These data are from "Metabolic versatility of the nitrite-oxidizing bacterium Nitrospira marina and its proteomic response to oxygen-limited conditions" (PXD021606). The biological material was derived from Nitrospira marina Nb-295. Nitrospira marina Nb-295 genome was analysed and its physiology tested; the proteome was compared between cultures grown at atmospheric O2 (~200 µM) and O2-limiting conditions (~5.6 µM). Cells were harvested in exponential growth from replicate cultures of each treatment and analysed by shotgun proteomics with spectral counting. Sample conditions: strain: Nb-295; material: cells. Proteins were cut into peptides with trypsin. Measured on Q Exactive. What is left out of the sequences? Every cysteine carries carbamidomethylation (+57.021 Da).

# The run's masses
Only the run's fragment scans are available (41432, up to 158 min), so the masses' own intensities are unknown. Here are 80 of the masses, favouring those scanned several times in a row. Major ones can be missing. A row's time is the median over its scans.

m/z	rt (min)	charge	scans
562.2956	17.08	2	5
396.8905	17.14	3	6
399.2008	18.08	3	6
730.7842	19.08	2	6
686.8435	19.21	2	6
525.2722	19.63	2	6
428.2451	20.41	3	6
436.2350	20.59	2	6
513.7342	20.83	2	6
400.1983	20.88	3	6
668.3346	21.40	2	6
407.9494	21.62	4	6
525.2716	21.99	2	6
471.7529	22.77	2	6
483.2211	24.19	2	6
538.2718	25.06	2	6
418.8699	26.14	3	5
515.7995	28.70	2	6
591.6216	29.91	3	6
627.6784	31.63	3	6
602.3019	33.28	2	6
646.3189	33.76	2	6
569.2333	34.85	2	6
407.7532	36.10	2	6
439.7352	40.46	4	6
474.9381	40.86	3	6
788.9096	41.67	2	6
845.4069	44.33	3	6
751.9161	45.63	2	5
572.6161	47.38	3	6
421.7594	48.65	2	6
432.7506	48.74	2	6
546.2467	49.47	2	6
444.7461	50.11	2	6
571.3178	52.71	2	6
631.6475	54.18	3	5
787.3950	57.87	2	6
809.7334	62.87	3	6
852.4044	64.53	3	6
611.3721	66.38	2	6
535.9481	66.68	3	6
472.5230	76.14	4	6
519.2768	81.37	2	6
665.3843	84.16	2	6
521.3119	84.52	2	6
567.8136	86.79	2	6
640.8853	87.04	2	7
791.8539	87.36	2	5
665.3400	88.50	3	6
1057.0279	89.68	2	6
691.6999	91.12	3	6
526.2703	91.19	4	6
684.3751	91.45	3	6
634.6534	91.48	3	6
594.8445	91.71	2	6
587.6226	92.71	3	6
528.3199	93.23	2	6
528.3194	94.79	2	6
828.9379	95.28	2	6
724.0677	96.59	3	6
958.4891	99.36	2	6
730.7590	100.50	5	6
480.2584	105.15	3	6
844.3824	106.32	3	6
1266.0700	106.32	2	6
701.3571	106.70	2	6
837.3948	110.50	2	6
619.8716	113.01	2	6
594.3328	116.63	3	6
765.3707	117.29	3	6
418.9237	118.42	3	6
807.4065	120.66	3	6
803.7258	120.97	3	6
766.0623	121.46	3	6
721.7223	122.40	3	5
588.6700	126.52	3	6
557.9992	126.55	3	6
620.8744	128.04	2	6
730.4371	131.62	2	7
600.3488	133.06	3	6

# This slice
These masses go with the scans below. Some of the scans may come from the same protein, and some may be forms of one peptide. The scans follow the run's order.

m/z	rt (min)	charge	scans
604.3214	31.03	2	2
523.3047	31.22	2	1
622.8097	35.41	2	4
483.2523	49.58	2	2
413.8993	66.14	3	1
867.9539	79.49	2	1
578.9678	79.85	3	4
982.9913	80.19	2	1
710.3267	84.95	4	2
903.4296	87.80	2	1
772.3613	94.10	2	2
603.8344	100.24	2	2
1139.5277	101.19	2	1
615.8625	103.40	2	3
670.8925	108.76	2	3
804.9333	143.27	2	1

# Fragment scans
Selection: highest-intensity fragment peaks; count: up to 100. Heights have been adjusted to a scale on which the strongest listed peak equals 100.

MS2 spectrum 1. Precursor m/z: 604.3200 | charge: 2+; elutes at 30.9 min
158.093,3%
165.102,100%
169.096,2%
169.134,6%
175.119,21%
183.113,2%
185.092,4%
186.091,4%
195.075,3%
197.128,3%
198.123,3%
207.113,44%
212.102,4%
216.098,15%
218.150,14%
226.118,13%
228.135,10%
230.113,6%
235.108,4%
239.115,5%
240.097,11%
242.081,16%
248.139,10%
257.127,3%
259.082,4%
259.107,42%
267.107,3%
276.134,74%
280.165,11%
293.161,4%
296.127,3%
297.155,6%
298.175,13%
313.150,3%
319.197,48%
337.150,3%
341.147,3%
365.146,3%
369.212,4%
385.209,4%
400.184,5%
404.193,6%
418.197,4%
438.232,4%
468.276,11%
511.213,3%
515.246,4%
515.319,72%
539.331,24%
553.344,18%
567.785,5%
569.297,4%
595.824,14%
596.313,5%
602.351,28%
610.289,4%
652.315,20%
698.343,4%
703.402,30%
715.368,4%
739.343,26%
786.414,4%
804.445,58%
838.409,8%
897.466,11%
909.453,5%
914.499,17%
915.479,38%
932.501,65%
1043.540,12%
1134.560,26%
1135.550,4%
Interpreted peaks:
218.150,y2
319.197,y3
515.319,y5
602.351,y6
703.402,y7
804.445,y8
932.501,y9
276.134,b2
404.193,b3
914.499,y9-H2O
915.479,y9-NH3
1043.540,y10-NH3
259.107,b2-NH3
248.139,a2
169.134,int. PV-CO
185.092,int. SP
197.128,int. PV
212.102,int. QT-H2O
230.113,int. QT
257.127,int. QQ
280.165,int. PVT-H2O
298.175,int. PVT
369.212,int. PVTA
385.209,int. TSPV
Leading candidate: FQQTTSPVTAK
Match confidence: 0.99
Source protein: Malto-oligosyltrehalose synthase (NITMOv2_2800, A0A0K2GEB7, Nitrospira moscoviensis)

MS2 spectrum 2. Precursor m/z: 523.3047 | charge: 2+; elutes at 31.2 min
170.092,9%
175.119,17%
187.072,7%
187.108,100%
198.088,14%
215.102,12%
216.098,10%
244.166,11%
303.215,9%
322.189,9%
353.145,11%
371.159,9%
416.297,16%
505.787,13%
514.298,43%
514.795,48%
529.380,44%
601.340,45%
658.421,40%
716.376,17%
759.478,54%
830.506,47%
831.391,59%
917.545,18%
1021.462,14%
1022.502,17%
Interpreted peaks:
303.215,y2
416.297,y3
529.380,y4
658.421,y5
759.478,y6
830.506,y7
917.545,y8
216.098,b2
198.088,b2-H2O
371.159,b4-NH3
514.298,p-H2O^2+
514.795,p-NH3^2+
Leading candidate: QSATEIIRK
Match confidence: 0.99
Source protein: HEAT repeat domain-containing protein (NITMOv2_4495, A0A0K2GJ17, Nitrospira moscoviensis)

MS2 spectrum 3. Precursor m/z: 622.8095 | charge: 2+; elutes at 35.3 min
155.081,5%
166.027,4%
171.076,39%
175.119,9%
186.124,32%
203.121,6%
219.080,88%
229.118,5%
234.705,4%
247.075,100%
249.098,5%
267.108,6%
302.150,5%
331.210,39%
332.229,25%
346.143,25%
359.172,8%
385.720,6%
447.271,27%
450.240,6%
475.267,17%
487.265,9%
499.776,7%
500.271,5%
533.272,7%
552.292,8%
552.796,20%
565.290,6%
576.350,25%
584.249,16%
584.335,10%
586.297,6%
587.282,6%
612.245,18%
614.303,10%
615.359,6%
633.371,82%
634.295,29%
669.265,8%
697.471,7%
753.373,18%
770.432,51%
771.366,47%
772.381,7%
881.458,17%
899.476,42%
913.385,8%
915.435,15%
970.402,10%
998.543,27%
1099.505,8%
Interpreted peaks:
332.229,y3
576.350,y5
633.371,y6
770.432,y7
385.720,y7^2+
899.476,y8
450.240,y8^2+
998.543,y9
499.776,y9^2+
565.290,y10^2+
247.075,b2
346.143,b3
612.245,b5
669.265,b6
913.385,b8
970.402,b9
881.458,y8-H2O
219.080,a2
584.249,a5
155.081,int. GP
186.124,int. GK
229.118,int. VE
249.098,int. EH-H2O
267.108,int. EH
302.150,int. GPF
359.172,int. GPFG
Leading candidate: DMVEHGPFGKK
Match confidence: 0.99
Source protein: 2-oxoacid:ferredoxin oxidoreductase, beta subunit (forB, A0A0K2G8D4, Nitrospira moscoviensis)

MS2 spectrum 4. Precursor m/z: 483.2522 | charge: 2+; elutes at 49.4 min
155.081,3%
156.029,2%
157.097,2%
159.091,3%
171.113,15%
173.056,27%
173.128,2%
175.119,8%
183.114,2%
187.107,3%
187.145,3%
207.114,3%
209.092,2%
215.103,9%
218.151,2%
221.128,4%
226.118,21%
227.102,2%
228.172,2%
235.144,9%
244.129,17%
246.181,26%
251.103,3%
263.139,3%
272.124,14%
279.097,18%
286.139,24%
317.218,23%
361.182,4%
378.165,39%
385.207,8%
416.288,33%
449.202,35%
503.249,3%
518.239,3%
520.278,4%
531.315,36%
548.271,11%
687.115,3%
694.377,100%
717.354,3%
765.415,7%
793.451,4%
Interpreted peaks:
246.181,y2
317.218,y3
416.288,y4
531.315,y5
694.377,y6
793.451,y7
173.056,b2
272.124,b3
228.172,y2-H2O
244.129,a3
157.097,int. GV
171.113,int. VA
187.107,int. DV-CO
215.103,int. DV
235.144,int. VY-CO
251.103,int. YD-CO
263.139,int. VY
279.097,int. YD
286.139,int. DVA
378.165,int. VYD
385.207,int. DVAV
449.202,int. YDVA
Leading candidate: DGVYDVAVK
Match confidence: 0.99
Source protein: Radical SAM protein (NITMOv2_0728, A0A0K2G8I2, Nitrospira moscoviensis)

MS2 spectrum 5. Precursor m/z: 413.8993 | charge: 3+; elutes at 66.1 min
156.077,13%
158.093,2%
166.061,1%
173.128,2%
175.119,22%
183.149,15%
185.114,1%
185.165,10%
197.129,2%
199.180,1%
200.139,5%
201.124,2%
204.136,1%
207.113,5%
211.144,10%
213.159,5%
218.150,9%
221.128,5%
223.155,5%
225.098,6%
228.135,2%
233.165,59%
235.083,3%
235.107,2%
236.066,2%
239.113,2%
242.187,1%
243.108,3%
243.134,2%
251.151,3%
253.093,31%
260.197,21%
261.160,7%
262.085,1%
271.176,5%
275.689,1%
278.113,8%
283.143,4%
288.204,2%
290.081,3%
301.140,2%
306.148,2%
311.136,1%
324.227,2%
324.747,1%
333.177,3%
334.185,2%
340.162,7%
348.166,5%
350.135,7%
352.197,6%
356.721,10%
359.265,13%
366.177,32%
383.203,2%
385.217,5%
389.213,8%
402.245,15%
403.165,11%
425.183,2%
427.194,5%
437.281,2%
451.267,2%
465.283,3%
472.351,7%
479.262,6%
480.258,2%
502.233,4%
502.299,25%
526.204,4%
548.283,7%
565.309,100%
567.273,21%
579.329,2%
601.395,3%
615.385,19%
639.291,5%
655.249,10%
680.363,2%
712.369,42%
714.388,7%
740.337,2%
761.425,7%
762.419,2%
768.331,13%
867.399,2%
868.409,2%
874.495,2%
Interpreted peaks:
260.197,y2
359.265,y3
472.351,y4
601.395,y5
761.425,y6
874.495,y7
366.177,b3
479.262,b4
639.291,b5
768.331,b6
242.187,y2-H2O
348.166,b3-H2O
201.124,a2
451.267,a4
740.337,a6
Leading candidate: LDHICEIVLK
Match confidence: 0.99
Source protein: Putative Aldolase, class II (NIDE0966, D8PBW9, Nitrospira defluvii)

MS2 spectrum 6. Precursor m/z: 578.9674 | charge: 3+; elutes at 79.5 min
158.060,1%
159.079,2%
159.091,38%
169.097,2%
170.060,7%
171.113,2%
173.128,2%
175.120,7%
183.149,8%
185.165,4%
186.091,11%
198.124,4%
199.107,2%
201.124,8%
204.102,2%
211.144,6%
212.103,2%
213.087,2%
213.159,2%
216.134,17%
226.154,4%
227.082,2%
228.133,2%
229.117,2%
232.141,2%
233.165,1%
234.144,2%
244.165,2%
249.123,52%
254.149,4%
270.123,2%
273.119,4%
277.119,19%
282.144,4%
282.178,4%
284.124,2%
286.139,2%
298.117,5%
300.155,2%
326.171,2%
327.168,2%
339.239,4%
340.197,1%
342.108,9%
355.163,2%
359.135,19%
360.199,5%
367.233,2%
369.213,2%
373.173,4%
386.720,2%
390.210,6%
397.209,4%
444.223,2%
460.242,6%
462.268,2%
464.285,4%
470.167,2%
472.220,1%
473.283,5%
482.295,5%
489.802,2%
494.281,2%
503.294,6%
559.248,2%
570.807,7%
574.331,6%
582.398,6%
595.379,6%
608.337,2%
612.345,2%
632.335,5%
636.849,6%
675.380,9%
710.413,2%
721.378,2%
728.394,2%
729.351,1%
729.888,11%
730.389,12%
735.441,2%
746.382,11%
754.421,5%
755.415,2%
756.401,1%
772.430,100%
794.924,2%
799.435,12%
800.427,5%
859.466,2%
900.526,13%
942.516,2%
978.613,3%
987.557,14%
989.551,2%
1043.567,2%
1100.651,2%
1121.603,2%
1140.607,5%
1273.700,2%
Interpreted peaks:
175.120,y1
232.141,y2
360.199,y3
473.283,y4
574.331,y5
675.380,y6
772.430,y7
386.720,y7^2+
900.526,y8
987.557,y9
494.281,y9^2+
1100.651,y10
608.337,y11^2+
636.849,y12^2+
729.888,y13^2+
277.119,b2
754.421,y7-H2O
721.378,y13-NH3^2+
249.123,a2
171.113,int. PT-CO
173.128,int. LS-CO
198.124,int. SK-H2O
199.107,int. PT
201.124,int. LS
216.134,int. SK
226.154,int. KP
229.117,int. DL
282.144,int. PTT-H2O
286.139,int. GDL
300.155,int. PTT
359.135,int. WGD
373.173,int. GDLS
472.220,int. WGDL
159.091,W immonium
730.389,y13^2+ isotope
Leading candidate: FEWGDLSKPTTLQGR
Match confidence: 0.99
Source protein: Uncharacterized protein (NSPZN2_11494, A0ABN7KWG7, Nitrospira defluvii)

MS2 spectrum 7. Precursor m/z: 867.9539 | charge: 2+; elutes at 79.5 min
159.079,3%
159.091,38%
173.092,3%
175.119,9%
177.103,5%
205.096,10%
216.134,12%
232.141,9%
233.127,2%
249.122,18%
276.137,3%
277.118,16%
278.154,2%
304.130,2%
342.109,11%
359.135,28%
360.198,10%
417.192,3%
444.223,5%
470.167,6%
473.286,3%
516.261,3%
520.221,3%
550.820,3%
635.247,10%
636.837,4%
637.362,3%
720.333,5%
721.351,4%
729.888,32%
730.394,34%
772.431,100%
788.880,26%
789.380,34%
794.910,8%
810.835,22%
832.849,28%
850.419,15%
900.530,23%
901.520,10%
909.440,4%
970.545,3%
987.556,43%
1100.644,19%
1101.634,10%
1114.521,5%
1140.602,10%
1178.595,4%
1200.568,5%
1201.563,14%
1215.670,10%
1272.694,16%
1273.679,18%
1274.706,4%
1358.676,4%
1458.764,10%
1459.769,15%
Same neutral mass as scan 6, at another charge and at about the same time. Shared peaks include that scan's y2, y3, y4, y7, y8, y9, y10 and y13^2+.
Interpreted peaks:
175.119,y1
232.141,y2
360.198,y3
473.286,y4
772.431,y7
900.530,y8
987.556,y9
1100.644,y10
550.820,y10^2+
1215.670,y11
1272.694,y12
1458.764,y13
729.888,y13^2+
277.118,b2
520.221,b4
635.247,b5
970.545,y9-NH3
1358.676,b12-NH3
249.122,a2
216.134,int. SK
359.135,int. WGD
159.091,W immonium
730.394,y13^2+ isotope
1459.769,y13 isotope
Leading candidate: FEWGDLSKPTTLQGR
Match confidence: 0.90
Source protein: Uncharacterized protein (NSPZN2_11494, A0ABN7KWG7, Nitrospira defluvii)

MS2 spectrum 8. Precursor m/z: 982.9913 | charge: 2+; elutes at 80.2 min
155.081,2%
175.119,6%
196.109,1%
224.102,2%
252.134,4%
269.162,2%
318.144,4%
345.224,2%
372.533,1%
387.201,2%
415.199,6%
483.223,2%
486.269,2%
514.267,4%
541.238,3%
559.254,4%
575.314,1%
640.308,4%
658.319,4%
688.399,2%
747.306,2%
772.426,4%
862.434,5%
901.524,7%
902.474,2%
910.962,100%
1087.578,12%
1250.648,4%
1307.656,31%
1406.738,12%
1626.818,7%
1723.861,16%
Interpreted peaks:
175.119,y1
345.224,y3
575.314,y5
688.399,y6
1087.578,y11
1250.648,y12
1307.656,y13
1406.738,y14
1626.818,y16
1723.861,y17
862.434,y17^2+
910.962,y18^2+
559.254,b6
658.319,b7
224.102,b3-H2O
541.238,b6-H2O
640.308,b7-H2O
155.081,int. PG
252.134,int. PPG
318.144,int. PGY
415.199,int. PPGY
483.223,int. YVGY
514.267,int. PPGYV
Leading candidate: GSPPGYVGYGEGGVLTEAVR
Match confidence: 0.99
Source protein: Type VI secretion ATPase, ClpV1 family (clpV1, D8PEQ0, Nitrospira defluvii)

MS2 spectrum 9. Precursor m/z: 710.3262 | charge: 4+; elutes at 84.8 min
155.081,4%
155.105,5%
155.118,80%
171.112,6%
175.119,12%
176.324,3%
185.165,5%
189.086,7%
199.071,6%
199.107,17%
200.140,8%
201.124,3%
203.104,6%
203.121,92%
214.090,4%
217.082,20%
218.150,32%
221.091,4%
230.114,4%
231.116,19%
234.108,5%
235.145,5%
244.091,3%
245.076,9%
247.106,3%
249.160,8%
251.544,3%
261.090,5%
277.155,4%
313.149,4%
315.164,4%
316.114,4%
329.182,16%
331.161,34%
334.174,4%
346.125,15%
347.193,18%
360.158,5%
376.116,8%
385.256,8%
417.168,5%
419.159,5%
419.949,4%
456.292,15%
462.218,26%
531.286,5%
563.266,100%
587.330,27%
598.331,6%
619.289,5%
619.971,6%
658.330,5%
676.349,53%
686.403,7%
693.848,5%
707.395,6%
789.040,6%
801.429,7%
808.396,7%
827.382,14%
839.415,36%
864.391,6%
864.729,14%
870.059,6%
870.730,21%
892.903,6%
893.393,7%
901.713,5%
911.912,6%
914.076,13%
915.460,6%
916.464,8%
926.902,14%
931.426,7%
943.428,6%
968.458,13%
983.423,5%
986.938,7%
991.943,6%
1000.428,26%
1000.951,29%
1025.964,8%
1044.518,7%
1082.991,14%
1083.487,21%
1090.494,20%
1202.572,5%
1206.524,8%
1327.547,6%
Interpreted peaks:
218.150,y2
347.193,y3
563.266,y5
676.349,y6
839.415,y7
968.458,y8
911.912,y15^2+
1025.964,y17^2+
1082.991,y18^2+
870.059,y22^3+
231.116,b2
360.158,b3
1000.428,b17^2+
200.140,y2-H2O
201.124,y2-NH3
329.182,y3-H2O
926.902,b16-H2O^2+
203.121,a2
189.086,int. SE-CO
199.071,int. SE-H2O
217.082,int. SE
245.076,int. ED
249.160,int. YI-CO
261.090,int. ME
277.155,int. YI
315.164,int. DAK
316.114,int. EDA
346.125,int. SEE
376.116,int. MED
1083.487,y18^2+ isotope
Leading candidate: VMEDAKNVEN[Deamidated]DRYAFSEYISEEAK
Match confidence: 0.90
Source protein: 2-oxoacid:ferredoxin oxidoreductase, beta subunit (forB, A0A0K2G8D4, Nitrospira moscoviensis)

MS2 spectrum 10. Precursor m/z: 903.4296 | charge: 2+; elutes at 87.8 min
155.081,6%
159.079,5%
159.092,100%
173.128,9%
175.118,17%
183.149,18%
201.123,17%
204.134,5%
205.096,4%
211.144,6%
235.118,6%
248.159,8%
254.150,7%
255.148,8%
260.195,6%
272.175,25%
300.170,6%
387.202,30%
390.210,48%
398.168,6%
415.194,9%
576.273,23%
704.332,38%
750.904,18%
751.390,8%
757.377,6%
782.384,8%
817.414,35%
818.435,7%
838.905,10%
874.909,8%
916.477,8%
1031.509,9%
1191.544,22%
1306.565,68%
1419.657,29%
Interpreted peaks:
175.118,y1
390.210,y4
576.273,y6
704.332,y7
817.414,y8
916.477,y9
1031.509,y10
1191.544,y11
1306.565,y12
1419.657,y13
201.123,b2
387.202,b3
173.128,a2
272.175,int. IW-CO
300.170,int. IW
415.194,int. WID
159.092,W immonium
Leading candidate: SIWIDCDVIQADGGTR
Match confidence: 0.99
Source protein: Ribonuclease PH (rph, A0A0K2GCU8, Nitrospira moscoviensis)

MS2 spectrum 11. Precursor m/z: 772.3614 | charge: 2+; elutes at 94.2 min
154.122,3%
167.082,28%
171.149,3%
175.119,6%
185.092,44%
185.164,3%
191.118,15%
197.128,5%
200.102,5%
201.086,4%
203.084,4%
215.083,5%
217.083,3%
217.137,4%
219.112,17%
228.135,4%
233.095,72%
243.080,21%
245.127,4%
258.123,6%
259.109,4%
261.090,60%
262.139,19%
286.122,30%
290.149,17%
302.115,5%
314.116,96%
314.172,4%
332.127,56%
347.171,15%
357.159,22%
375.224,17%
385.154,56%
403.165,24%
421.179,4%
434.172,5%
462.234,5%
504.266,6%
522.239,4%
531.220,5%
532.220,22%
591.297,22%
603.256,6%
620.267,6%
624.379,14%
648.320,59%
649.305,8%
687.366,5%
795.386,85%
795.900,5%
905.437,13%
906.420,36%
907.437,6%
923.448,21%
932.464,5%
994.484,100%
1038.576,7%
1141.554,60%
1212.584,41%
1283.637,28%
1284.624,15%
Interpreted peaks:
262.139,y2
375.224,y3
504.266,y4
591.297,y5
648.320,y6
795.386,y7
923.448,y8
994.484,y9
1141.554,y10
1212.584,y11
1283.637,y12
261.090,b2
332.127,b3
403.165,b4
905.437,y8-H2O
906.420,y8-NH3
243.080,b2-H2O
314.116,b3-H2O
385.154,b4-H2O
532.220,b5-H2O
603.256,b6-H2O
233.095,a2
191.118,int. AF-CO
200.102,int. AQ
203.084,int. MA
217.083,int. SE
219.112,int. AF
290.149,int. AAF
347.171,int. FAQ
Leading candidate: EMAAFAQFGSELDK
Match confidence: 0.99
Source protein: ATP synthase subunit alpha (atpA, A0ABM8QMB7, Nitrospira defluvii)

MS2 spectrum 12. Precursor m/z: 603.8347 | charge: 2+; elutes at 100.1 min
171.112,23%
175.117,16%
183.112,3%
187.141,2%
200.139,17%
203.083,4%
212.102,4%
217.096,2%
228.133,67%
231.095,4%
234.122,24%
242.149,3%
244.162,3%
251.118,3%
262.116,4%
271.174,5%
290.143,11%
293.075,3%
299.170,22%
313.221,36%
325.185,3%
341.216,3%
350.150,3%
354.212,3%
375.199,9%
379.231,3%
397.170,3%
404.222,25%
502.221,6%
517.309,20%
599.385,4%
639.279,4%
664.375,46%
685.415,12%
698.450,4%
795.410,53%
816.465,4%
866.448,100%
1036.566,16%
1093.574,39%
Interpreted peaks:
175.117,y1
404.222,y4
517.309,y5
664.375,y6
795.410,y7
866.448,y8
1036.566,y10
1093.574,y11
171.112,b2
228.133,b3
341.216,b4
200.139,a3
313.221,a4
203.083,int. AM
242.149,int. GIA
299.170,int. GGIA
350.150,int. AMF
Leading candidate: IGGIAMFLGTAR
Match confidence: 0.90
Source protein: Molybdopterin synthase catalytic subunit (moaE, D8PDJ9, Nitrospira defluvii)

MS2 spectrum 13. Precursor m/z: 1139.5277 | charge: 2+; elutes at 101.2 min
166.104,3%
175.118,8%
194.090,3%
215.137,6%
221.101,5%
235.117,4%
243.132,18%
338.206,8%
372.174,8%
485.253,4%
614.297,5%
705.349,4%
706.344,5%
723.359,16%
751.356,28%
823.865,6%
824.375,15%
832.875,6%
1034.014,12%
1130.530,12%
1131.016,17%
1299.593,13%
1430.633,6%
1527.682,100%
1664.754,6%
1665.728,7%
Interpreted peaks:
175.118,y1
1299.593,y11
1430.633,y12
1527.682,y13
1664.754,y14
832.875,y14^2+
243.132,b2
485.253,b4
614.297,b5
751.356,b6
823.865,y14-H2O^2+
338.206,b3-H2O
215.137,a2
723.359,a6
1131.016,p-NH3^2+
235.117,int. HP
372.174,int. LEE
Leading candidate: EILEEHPMCAGCAMTLFIR
Match confidence: 0.90
Source protein: a variant or close relative of 2-oxoacid:ferredoxin oxidoreductase, beta subunit (forB, A0A0K2G8D4, Nitrospira moscoviensis)

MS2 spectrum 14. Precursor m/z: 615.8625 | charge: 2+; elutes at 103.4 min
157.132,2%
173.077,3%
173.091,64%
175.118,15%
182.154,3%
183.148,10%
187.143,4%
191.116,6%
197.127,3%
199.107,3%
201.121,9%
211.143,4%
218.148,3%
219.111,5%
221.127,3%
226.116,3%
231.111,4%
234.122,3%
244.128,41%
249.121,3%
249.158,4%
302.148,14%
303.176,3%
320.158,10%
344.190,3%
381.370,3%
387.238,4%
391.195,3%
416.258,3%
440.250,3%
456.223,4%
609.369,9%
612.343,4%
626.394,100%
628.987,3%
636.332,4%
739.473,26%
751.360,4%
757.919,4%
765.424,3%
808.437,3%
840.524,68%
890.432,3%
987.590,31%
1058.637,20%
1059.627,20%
Interpreted peaks:
175.118,y1
303.176,y2
416.258,y3
626.394,y5
739.473,y6
840.524,y7
987.590,y8
1058.637,y9
173.091,b2
244.128,b3
391.195,b4
609.369,y5-NH3
226.116,b3-H2O
183.148,int. LP-CO
191.116,int. AF-CO
211.143,int. LP
219.111,int. AF
221.127,int. FT-CO
231.111,int. FT-H2O
249.121,int. FT
302.148,int. AFT-H2O
320.158,int. AFT
Leading candidate: TAAFTLPLLQR
Match confidence: 0.99
Source protein: DEAD-box ATP-dependent RNA helicase RhpA (deaD, A0A0K2GCU7, Nitrospira moscoviensis)

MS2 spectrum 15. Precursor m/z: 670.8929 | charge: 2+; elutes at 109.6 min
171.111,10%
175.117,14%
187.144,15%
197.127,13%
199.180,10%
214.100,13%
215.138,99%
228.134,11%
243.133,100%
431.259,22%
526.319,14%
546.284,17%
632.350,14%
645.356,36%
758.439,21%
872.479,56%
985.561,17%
Interpreted peaks:
431.259,y4
546.284,y5
645.356,y6
758.439,y7
872.479,y8
985.561,y9
243.133,b2
215.138,a2
171.111,int. AV
228.134,int. LN
Leading candidate: ELILNLVDNAVK
Match confidence: 0.50
Next best: ELILNIVDNAVK (confidence 0.50)
These differ only by I and L, which have the same mass.
Source protein: histidine kinase (NSPZN2_11015, A0ABN7KTW9, Nitrospira defluvii)

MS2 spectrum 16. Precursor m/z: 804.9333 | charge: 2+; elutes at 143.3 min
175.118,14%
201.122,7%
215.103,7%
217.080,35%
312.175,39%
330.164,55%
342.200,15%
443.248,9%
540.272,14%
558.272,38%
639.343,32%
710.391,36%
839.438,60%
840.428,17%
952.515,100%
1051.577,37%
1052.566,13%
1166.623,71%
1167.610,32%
Interpreted peaks:
175.118,y1
312.175,y2
710.391,y6
839.438,y7
952.515,y8
1051.577,y9
217.080,b2
330.164,b3
443.248,b4
558.272,b5
215.103,int. DV
342.200,int. DLL
Leading candidate: TDLLDVLEAVVEHR
Match confidence: 0.50
Next best: TDLLDVIEAVVEHR (confidence 0.50)
These differ only by I and L, which have the same mass.
Source protein: Phosphoribosylamine--glycine ligase (purD, A0A0K2GC88, Nitrospira moscoviensis)

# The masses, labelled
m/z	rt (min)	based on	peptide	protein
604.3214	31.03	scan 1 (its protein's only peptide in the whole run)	FQQTTSPVTAK	Malto-oligosyltrehalose synthase (A0A0K2GEB7) (rests on one peptide)
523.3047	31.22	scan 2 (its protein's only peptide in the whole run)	QSATEIIRK	HEAT repeat domain-containing protein (A0A0K2GJ17) (rests on one peptide)
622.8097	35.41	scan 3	DMVEHGPFGKK	forB
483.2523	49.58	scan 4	DGVYDVAVK	Radical SAM protein (A0A0K2G8I2)
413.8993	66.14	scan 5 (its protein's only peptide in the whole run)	LDHICEIVLK	Putative Aldolase, class II (D8PBW9) (rests on one peptide)
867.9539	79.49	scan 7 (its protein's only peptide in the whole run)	FEWGDLSKPTTLQGR	Uncharacterized protein (A0ABN7KWG7) (rests on one peptide)
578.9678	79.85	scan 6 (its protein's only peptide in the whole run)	FEWGDLSKPTTLQGR	Uncharacterized protein (A0ABN7KWG7) (rests on one peptide)
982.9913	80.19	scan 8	GSPPGYVGYGEGGVLTEAVR	clpV1
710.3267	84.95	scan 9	VMEDAKNVEN[Deamidated]DRYAFSEYISEEAK	forB
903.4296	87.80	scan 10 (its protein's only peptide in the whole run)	SIWIDCDVIQADGGTR	rph (rests on one peptide)
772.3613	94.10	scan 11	EMAAFAQFGSELDK	atpA
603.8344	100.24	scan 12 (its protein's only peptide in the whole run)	IGGIAMFLGTAR	moaE (rests on one peptide)
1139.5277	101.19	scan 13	EILEEHPMCAGCAMTLFIR	a variant or close relative of forB
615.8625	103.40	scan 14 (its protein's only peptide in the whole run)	TAAFTLPLLQR	deaD (rests on one peptide)
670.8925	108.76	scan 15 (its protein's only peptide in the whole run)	ELILNLVDNAVK (I or L uncertain)	histidine kinase (A0ABN7KTW9) (rests on one peptide)
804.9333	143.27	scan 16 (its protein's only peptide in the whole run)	TDLLDVLEAVVEHR (I or L uncertain)	purD (rests on one peptide)

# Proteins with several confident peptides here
- Scans 3, 9 and 13: 3 peptides of 2-oxoacid:ferredoxin oxidoreductase, beta subunit (forB, A0A0K2G8D4, Nitrospira moscoviensis) or of its close relatives.